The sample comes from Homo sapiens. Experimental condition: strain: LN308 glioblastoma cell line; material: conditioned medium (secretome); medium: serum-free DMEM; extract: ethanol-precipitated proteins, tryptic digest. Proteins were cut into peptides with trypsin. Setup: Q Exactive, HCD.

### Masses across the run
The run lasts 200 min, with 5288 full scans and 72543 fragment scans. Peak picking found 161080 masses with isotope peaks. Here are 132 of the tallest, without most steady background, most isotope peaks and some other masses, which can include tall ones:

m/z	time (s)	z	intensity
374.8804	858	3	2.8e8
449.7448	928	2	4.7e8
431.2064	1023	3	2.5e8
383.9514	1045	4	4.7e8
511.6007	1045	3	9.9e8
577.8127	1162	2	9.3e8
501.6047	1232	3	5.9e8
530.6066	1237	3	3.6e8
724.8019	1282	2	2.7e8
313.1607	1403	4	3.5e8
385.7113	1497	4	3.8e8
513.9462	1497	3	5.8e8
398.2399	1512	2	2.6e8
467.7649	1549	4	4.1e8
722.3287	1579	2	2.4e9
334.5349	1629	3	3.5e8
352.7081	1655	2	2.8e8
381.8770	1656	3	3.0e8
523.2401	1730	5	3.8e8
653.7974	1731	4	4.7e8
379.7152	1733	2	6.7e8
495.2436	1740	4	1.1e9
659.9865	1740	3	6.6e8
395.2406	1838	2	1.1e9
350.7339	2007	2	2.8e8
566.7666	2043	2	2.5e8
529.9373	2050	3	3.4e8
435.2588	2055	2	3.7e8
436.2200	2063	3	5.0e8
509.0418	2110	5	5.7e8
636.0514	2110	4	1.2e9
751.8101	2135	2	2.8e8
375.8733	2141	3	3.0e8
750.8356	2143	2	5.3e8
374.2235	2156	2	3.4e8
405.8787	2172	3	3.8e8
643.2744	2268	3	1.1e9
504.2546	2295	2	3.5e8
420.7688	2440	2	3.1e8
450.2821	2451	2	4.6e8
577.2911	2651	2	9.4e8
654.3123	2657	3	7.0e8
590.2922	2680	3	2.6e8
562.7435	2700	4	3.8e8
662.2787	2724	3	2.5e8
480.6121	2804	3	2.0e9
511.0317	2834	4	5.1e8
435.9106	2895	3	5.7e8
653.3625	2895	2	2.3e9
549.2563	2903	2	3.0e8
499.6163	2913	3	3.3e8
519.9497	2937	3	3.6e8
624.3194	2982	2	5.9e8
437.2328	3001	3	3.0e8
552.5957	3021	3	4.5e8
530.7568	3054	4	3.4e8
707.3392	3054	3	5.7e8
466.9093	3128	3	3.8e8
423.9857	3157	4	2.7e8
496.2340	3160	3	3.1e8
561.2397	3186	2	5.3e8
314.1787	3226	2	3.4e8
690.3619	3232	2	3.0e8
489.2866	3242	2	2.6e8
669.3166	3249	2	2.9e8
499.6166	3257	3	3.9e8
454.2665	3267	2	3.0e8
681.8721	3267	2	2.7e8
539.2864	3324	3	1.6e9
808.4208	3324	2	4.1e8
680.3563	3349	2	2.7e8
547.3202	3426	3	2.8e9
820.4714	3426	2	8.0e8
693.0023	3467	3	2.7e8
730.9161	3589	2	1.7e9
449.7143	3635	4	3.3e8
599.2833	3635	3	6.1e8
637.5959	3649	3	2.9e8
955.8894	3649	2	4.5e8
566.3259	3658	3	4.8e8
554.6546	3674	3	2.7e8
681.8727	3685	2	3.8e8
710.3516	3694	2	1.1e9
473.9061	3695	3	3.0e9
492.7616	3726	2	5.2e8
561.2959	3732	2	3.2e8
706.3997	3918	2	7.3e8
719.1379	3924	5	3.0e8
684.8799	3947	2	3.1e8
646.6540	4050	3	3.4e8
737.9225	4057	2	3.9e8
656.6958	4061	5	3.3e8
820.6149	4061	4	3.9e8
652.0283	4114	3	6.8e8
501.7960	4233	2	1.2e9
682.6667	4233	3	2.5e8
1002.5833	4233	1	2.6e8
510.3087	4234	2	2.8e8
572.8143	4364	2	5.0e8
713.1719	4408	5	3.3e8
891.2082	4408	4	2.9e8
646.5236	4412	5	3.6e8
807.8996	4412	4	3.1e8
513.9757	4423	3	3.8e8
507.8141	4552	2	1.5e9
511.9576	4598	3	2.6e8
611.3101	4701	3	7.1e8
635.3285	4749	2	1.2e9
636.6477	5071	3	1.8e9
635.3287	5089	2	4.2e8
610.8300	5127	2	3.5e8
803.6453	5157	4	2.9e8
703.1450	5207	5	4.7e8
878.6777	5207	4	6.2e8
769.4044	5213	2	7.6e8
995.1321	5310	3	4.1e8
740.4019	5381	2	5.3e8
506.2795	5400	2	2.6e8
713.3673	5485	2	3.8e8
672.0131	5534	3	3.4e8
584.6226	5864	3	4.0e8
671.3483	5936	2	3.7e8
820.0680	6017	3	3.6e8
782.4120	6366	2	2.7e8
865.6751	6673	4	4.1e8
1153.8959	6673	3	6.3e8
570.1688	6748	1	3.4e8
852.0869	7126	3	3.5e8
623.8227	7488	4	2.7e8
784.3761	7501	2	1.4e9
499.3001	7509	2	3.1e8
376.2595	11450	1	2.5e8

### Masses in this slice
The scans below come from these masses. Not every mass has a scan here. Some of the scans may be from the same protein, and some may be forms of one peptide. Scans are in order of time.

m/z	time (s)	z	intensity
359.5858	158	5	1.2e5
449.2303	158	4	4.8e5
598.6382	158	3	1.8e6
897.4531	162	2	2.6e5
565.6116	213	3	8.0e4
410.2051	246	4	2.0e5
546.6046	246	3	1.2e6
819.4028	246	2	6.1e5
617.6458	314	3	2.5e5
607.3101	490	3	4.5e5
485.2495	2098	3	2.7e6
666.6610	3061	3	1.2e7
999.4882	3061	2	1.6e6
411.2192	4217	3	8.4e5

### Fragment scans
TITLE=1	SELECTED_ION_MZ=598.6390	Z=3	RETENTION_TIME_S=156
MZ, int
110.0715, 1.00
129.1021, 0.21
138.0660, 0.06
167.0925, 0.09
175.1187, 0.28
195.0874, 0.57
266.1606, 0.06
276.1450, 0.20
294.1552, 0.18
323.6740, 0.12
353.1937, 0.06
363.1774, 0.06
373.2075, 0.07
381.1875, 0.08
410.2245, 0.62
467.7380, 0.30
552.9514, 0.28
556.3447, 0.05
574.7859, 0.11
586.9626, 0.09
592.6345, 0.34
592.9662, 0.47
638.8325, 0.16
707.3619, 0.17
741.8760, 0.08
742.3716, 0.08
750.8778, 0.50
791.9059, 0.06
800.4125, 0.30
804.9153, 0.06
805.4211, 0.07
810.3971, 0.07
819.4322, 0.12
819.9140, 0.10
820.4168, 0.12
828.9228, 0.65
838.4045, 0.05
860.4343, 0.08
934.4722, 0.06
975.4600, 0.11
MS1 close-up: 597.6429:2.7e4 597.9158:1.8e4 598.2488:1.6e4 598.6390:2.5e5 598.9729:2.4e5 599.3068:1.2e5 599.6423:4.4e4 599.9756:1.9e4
Fragment assignments:
175.1187 y_1
410.2245 y_8(2+)
934.4722 y_9
467.7380 y_9(2+)
574.7859 y_11(2+)
638.8325 y_12(2+)
707.3619 y_13(2+)
750.8778 y_14(2+)
800.4125 y_15(2+)
828.9228 y_16(2+)
552.9514 y_16(3+)
195.0874 b_2
294.1552 b_3
381.1875 b_4
323.6740 b_6(2+)
373.2075 b_7(2+)
860.4343 b_8
975.4600 b_9
810.3971 b_16(2+)
741.8760 y_14-18(2+)
742.3716 y_14-17(2+)
791.9059 y_15-17(2+)
819.9140 y_16-18(2+)
820.4168 y_16-17(2+)
276.1450 b_3-18
363.1774 b_4-18
167.0925 a_2
266.1606 a_3
353.1937 a_4
592.6345 prec-18(3+)
592.9662 prec-17(3+)
110.0715 imm(H)
Likeliest peptide: HGVSHKVDDSSGSIGRR (prob. 99%)
Source protein: Glycine--tRNA ligase (GARS1, P41250)

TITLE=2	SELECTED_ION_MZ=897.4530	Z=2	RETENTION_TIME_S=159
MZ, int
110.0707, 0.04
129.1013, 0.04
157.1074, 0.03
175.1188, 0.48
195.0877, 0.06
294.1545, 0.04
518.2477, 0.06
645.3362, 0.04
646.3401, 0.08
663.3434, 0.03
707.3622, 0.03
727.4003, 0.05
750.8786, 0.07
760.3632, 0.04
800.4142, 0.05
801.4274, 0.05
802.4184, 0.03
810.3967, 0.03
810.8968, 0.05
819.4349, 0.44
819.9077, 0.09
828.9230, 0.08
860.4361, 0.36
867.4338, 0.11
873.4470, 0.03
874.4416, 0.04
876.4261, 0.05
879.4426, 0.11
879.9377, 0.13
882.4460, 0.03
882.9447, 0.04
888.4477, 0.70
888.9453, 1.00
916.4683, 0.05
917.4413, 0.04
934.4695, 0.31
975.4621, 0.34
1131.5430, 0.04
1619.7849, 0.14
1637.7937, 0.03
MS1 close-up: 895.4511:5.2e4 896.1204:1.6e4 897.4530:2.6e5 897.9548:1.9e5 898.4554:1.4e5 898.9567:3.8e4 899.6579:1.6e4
The same neutral mass as scan 1, in a different charge state and at about the same time. The peaks in common include that scan's b_9, b_16(2+), y_1, y_9, y_13(2+), y_14(2+), y_15(2+) and y_16(2+).
Fragment assignments:
175.1188 y_1
819.4349 y_8
934.4695 y_9
707.3622 y_13(2+)
750.8786 y_14(2+)
800.4142 y_15(2+)
828.9230 y_16(2+)
195.0877 b_2
294.1545 b_3
518.2477 b_5
646.3401 b_6
860.4361 b_8
975.4621 b_9
1619.7849 b_16
810.3967 b_16(2+)
157.1074 y_1-18
801.4274 y_8-18
802.4184 y_8-17
917.4413 y_9-17
1131.5430 y_11-17
727.4003 b_7-18
888.4477 prec-18(2+)
888.9453 prec-17(2+)
110.0707 imm(H)
810.8968 b_16(2+) iso1
Likeliest peptide: HGVSHKVDDSSGSIGRR (prob. 99%)
Source protein: Glycine--tRNA ligase (GARS1, P41250)

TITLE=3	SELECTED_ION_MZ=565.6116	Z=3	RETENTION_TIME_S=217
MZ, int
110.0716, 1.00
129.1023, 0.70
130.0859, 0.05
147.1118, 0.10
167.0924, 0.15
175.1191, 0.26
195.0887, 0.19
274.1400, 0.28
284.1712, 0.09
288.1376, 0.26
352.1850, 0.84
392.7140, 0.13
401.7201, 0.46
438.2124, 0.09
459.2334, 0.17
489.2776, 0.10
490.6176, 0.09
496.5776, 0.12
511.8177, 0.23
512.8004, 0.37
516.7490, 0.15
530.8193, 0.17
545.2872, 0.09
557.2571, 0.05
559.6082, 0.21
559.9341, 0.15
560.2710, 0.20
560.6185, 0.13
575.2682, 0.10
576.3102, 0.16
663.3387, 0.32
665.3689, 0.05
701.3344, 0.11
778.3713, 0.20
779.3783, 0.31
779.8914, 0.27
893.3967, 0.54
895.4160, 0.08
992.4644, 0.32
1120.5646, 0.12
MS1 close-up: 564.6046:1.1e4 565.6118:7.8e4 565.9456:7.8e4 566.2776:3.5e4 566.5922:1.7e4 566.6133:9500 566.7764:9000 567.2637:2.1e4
Compared with scan 2, this peptide measures about 99.08 Da lighter. Shared peaks include that scan's b_2 and y_1. Shifted by that mass, divided by the ion's charge: that scan's y_14(2+) to 701.3344 (y_13(2+) here), y_16(2+) to 779.3783 (y_15(2+) here).
Fragment assignments:
175.1191 y_1
489.2776 y_5
576.3102 y_6
663.3387 y_7
778.3713 y_8
893.3967 y_9
992.4644 y_10
1120.5646 y_11
701.3344 y_13(2+)
779.3783 y_15(2+)
195.0887 b_2
575.2682 b_5
288.1376 b_5(2+)
352.1850 b_6(2+)
401.7201 b_7(2+)
459.2334 b_8(2+)
516.7490 b_9(2+)
557.2571 b_5-18
392.7140 b_7-18(2+)
167.0924 a_2
559.6082 prec-18(3+)
559.9341 prec-17(3+)
438.2124 GVSH(+57.02) internal
110.0716 imm(H)
560.2710 prec-17(3+) iso1
Likeliest peptide: HGVSH(+57.02)KVDDSSGSIGR (prob. 60%); or something else (prob. 40%)
Source protein: Glycine--tRNA ligase (GARS1, P41250), if the peptide is right

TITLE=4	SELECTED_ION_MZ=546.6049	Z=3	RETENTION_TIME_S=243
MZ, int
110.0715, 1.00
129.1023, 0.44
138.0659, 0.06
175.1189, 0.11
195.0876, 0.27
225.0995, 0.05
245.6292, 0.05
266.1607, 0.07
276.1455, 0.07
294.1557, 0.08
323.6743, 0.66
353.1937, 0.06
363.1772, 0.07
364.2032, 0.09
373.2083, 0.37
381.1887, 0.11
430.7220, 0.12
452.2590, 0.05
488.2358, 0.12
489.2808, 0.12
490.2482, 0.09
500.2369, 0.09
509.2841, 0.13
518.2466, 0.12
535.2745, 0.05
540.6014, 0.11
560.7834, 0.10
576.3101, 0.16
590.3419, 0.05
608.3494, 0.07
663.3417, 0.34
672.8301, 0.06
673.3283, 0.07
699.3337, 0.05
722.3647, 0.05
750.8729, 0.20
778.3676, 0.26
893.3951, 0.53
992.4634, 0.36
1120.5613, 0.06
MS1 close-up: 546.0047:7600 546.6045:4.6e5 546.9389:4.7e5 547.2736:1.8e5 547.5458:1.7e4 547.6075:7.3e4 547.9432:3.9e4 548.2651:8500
Against scan 2, this peptide measures about 156.10 Da lighter. The peaks in common include scan 2's b_2, b_3, b_5 and y_1. Moved by the same mass, divided by the ion's charge: that scan's y_8 to 663.3417 (y_7 here), y_9 to 778.3676 (y_8 here), y_14(2+) to 672.8301 (y_13(2+) here), y_15(2+) to 722.3647 (y_14(2+) here), y_16(2+) to 750.8729 (y_15(2+) here).
Fragment assignments:
175.1189 y_1
489.2808 y_5
576.3101 y_6
663.3417 y_7
778.3676 y_8
893.3951 y_9
992.4634 y_10
1120.5613 y_11
560.7834 y_11(2+)
672.8301 y_13(2+)
722.3647 y_14(2+)
750.8729 y_15(2+)
195.0876 b_2
294.1557 b_3
381.1887 b_4
518.2466 b_5
323.6743 b_6(2+)
373.2083 b_7(2+)
430.7220 b_8(2+)
488.2358 b_9(2+)
276.1455 b_3-18
363.1772 b_4-18
500.2369 b_5-18
364.2032 b_7-18(2+)
266.1607 a_3
353.1937 a_4
490.2482 a_5
540.6014 prec-18(3+)
225.0995 SH internal
452.2590 VSHK internal
110.0715 imm(H)
673.3283 y_13(2+) iso1
Likeliest peptide: HGVSHKVDDSSGSIGR (prob. 99%)
Source protein: Glycine--tRNA ligase (GARS1, P41250)

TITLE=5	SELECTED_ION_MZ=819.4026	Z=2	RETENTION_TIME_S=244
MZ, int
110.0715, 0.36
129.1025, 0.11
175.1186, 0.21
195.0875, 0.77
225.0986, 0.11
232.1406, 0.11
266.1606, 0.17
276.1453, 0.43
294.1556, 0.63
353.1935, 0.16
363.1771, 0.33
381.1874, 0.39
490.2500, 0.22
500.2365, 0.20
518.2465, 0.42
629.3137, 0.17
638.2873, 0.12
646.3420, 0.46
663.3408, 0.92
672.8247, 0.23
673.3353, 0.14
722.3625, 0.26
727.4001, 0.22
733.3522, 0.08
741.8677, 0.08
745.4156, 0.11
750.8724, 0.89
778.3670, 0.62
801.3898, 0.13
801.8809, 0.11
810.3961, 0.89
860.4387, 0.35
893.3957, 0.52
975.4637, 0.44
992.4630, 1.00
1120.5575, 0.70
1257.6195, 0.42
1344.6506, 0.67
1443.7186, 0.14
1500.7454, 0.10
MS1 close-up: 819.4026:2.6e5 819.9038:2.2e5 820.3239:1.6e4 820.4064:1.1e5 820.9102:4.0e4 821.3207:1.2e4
The same neutral mass as scan 4, at another charge and at about the same time. The peaks in common include that scan's y_7, y_8, y_9, y_10, y_11, y_13(2+), y_14(2+) and y_15(2+).
Fragment assignments:
175.1186 y_1
232.1406 y_2
663.3408 y_7
778.3670 y_8
893.3957 y_9
992.4630 y_10
1120.5575 y_11
1257.6195 y_12
629.3137 y_12(2+)
1344.6506 y_13
672.8247 y_13(2+)
1443.7186 y_14
722.3625 y_14(2+)
1500.7454 y_15
750.8724 y_15(2+)
195.0875 b_2
294.1556 b_3
381.1874 b_4
518.2465 b_5
646.3420 b_6
745.4156 b_7
860.4387 b_8
975.4637 b_9
741.8677 y_15-18(2+)
276.1453 b_3-18
363.1771 b_4-18
500.2365 b_5-18
727.4001 b_7-18
638.2873 b_13-18(2+)
266.1606 a_3
353.1935 a_4
490.2500 a_5
810.3961 prec-18(2+)
225.0986 SH internal
110.0715 imm(H)
Likeliest peptide: HGVSHKVDDSSGSIGR (prob. 99%)
Source protein: Glycine--tRNA ligase (GARS1, P41250)

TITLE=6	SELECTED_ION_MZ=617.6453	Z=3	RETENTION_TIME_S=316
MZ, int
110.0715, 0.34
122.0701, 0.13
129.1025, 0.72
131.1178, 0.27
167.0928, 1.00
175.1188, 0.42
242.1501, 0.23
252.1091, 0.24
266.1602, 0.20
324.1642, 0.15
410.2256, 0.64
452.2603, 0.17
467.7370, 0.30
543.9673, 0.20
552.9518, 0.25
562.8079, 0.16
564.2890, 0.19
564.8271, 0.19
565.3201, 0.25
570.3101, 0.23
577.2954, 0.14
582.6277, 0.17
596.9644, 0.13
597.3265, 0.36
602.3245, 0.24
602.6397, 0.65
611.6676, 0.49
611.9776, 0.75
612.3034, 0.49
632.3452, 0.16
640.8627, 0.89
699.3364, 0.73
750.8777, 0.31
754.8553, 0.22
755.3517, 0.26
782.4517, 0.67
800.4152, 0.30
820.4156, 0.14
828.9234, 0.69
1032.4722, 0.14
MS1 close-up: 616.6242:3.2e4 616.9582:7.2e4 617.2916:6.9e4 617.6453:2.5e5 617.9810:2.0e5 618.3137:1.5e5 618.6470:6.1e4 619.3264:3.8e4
Fragment assignments:
175.1188 y_1
410.2256 y_8(2+)
467.7370 y_9(2+)
750.8777 y_14(2+)
800.4152 y_15(2+)
828.9234 y_16(2+)
552.9518 y_16(3+)
252.1091 b_2
820.4156 y_16-17(2+)
167.0928 a_1
324.1642 VSH internal
452.2603 VSHK internal
110.0715 imm(H)
Likeliest peptide: H(+57.02)GVSHKVDDSSGSIGRR (prob. 25%); or (+57.02)-HGVSHKVDDSSGSIGRR (prob. 15%); or something else (prob. 60%)
The site of the modification is ambiguous.
Source protein: Glycine--tRNA ligase (GARS1, P41250), if the peptide is right

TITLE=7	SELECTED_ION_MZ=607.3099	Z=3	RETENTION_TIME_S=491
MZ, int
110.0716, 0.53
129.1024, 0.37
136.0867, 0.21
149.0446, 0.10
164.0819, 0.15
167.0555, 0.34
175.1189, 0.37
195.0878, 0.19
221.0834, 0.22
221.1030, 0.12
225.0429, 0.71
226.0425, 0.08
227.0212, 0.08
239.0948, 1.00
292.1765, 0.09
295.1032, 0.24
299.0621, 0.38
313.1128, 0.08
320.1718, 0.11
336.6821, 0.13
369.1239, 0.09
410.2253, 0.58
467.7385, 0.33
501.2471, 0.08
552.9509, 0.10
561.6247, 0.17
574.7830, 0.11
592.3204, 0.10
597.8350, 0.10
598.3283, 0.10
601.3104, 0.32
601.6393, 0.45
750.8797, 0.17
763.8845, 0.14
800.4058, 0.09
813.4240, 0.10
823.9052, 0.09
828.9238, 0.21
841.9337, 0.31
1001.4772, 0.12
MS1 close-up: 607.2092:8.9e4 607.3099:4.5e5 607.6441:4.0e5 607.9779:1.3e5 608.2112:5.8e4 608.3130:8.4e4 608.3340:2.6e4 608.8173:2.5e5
Fragment assignments:
175.1189 y_1
410.2253 y_8(2+)
467.7385 y_9(2+)
574.7830 y_11(2+)
750.8797 y_14(2+)
800.4058 y_15(2+)
828.9238 y_16(2+)
552.9509 y_16(3+)
164.0819 b_1
221.1030 b_2
320.1718 b_3
336.6821 b_6(2+)
1001.4772 b_9
501.2471 b_9(2+)
136.0867 a_1
292.1765 a_3
601.3104 prec-18(3+)
601.6393 prec-17(3+)
110.0716 imm(H)
Likeliest peptide: (+26.02)-HGVSHKVDDSSGSIGRR (prob. 40%); or something else (prob. 60%)
Source protein: Glycine--tRNA ligase (GARS1, P41250), if the peptide is right

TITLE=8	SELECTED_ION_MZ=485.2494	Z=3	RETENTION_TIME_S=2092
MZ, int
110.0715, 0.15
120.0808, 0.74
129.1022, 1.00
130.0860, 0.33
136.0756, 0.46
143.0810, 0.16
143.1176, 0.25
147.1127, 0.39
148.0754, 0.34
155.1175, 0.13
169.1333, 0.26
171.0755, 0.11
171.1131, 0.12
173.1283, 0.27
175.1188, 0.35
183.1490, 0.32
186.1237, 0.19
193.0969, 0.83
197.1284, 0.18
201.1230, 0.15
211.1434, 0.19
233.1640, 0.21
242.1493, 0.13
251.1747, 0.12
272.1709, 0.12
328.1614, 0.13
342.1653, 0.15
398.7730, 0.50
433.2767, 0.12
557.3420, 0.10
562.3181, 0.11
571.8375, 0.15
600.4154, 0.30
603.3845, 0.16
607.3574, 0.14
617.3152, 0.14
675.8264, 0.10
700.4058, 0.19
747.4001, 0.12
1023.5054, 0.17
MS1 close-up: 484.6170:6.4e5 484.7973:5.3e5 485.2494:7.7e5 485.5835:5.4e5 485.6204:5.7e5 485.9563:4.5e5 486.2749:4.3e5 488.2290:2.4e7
Fragment assignments:
147.1127 y_1
433.2767 y_4
562.3181 y_5
747.4001 y_7
1023.5054 y_9
129.1022 y_1-18
130.0860 y_1-17
193.0969 a_1
120.0808 imm(F)
136.0756 imm(Y)
Likeliest peptide: (+57.02)-YPLFEGQETGKK (prob. 70%); or something else (prob. 30%)
Source protein: Glycine--tRNA ligase (GARS1, P41250), if the peptide is right

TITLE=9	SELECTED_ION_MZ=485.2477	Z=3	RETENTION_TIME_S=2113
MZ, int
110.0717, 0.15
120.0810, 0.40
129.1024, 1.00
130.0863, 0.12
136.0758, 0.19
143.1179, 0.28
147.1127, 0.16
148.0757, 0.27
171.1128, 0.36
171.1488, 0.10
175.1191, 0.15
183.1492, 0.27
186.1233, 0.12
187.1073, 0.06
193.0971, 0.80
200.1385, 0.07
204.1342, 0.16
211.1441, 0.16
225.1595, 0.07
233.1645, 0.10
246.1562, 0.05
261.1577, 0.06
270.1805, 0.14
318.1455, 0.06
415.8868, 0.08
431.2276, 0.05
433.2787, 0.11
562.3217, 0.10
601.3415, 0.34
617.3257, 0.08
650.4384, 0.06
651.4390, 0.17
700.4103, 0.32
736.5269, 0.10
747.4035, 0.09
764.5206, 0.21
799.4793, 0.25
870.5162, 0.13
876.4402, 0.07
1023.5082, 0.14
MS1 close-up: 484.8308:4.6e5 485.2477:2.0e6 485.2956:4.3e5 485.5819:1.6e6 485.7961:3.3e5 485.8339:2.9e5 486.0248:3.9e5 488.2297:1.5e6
Fragment assignments:
147.1127 y_1
433.2787 y_4
562.3217 y_5
747.4035 y_7
876.4402 y_8
1023.5082 y_9
617.3257 y_11(2+)
318.1455 b_2
431.2276 b_3
129.1024 y_1-18
130.0863 y_1-17
193.0971 a_1
120.0810 imm(F)
136.0758 imm(Y)
Likeliest peptide: (+57.02)-YPLFEGQETGKK (prob. 85%); or something else (prob. 15%)
Source protein: Glycine--tRNA ligase (GARS1, P41250)

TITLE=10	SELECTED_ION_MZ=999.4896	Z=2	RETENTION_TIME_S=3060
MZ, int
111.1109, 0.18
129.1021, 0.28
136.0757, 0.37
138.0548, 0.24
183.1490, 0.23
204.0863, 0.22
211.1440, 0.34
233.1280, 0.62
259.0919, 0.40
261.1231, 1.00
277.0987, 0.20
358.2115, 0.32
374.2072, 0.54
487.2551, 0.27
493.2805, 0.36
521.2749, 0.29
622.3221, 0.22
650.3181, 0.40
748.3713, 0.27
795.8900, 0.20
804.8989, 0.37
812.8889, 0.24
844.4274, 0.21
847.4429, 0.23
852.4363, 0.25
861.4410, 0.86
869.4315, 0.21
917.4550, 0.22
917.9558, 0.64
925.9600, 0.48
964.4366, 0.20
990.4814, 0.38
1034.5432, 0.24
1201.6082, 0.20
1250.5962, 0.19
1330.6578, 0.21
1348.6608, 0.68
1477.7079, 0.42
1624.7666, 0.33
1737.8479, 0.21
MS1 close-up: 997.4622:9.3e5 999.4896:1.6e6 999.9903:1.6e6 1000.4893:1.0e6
Fragment assignments:
748.3713 y_6
1034.5432 y_9
1348.6608 y_12
1477.7079 y_13
1624.7666 y_14
812.8889 y_14(2+)
1737.8479 y_15
869.4315 y_15(2+)
917.9558 y_16(2+)
261.1231 b_2
374.2072 b_3
521.2749 b_4
650.3181 b_5
964.4366 b_8
1250.5962 b_11
804.8989 b_14(2+)
861.4410 b_15(2+)
925.9600 b_16(2+)
259.0919 y_2-18
1330.6578 y_12-18
795.8900 b_14-18(2+)
852.4363 b_15-18(2+)
917.4550 b_16-17(2+)
233.1280 a_2
493.2805 a_4
622.3221 a_5
990.4814 prec-18(2+)
183.1490 PL-28 internal
211.1440 PL internal
358.2115 PLF internal
487.2551 PLFE internal
136.0757 imm(Y)
Likeliest peptide: YPLFEGQETGKKETIEE (prob. 99%)
Source protein: Glycine--tRNA ligase (GARS1, P41250)

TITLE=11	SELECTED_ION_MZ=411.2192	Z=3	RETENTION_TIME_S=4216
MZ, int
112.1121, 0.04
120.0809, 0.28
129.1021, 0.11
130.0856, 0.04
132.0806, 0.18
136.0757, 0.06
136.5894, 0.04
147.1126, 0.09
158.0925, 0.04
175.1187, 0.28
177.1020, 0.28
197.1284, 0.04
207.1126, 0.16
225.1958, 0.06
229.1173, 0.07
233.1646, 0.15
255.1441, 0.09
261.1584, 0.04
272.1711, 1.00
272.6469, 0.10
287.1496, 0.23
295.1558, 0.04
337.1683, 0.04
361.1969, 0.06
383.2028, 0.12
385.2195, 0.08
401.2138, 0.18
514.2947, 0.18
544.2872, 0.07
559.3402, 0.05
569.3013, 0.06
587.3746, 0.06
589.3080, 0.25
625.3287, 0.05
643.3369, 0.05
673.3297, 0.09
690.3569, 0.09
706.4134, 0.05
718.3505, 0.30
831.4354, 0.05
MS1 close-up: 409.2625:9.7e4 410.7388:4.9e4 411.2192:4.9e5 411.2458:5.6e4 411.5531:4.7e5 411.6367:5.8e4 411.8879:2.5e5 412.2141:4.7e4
Fragment assignments:
175.1187 y_1
589.3080 y_4
295.1558 y_4(2+)
229.1173 b_2
643.3369 b_6
158.0925 y_1-17
625.3287 b_6-18
120.0809 imm(F)
Likeliest peptide: (+42.01)-SVAFVPDWLR (prob. 75%); or something else (prob. 25%)
Source protein: SS18-like protein 2 (SS18L2, Q9UHA2), if the peptide is right

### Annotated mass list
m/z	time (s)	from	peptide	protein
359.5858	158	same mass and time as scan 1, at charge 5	HGVSHKVDDSSGSIGRR	GARS1
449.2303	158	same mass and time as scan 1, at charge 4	HGVSHKVDDSSGSIGRR	GARS1
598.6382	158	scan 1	HGVSHKVDDSSGSIGRR	GARS1
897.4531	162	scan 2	HGVSHKVDDSSGSIGRR	GARS1
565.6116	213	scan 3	HGVSH(+57.02)KVDDSSGSIGR (uncertain)	GARS1, if the peptide is right
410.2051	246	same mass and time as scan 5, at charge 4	HGVSHKVDDSSGSIGR	GARS1
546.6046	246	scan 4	HGVSHKVDDSSGSIGR	GARS1
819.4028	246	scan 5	HGVSHKVDDSSGSIGR	GARS1
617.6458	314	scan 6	H(+57.02)GVSHKVDDSSGSIGRR (only a guess)	GARS1, if the peptide is right
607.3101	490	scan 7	(+26.02)-HGVSHKVDDSSGSIGRR (only a guess)	GARS1, if the peptide is right
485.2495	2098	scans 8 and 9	(+57.02)-YPLFEGQETGKK	GARS1
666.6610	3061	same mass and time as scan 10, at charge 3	YPLFEGQETGKKETIEE	GARS1
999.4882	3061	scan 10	YPLFEGQETGKKETIEE	GARS1
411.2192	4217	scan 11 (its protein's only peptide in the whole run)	(+42.01)-SVAFVPDWLR (uncertain)	SS18L2, if the peptide is right (rests on one peptide)

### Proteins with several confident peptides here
- Scans 1, 2, 4, 5, 9 and 10: 4 peptides of Glycine--tRNA ligase (GARS1, P41250). These scans cover residues 641-657 and 723-739 of its 739 residues. Scans 3, 6, 7 and 8 may belong here too.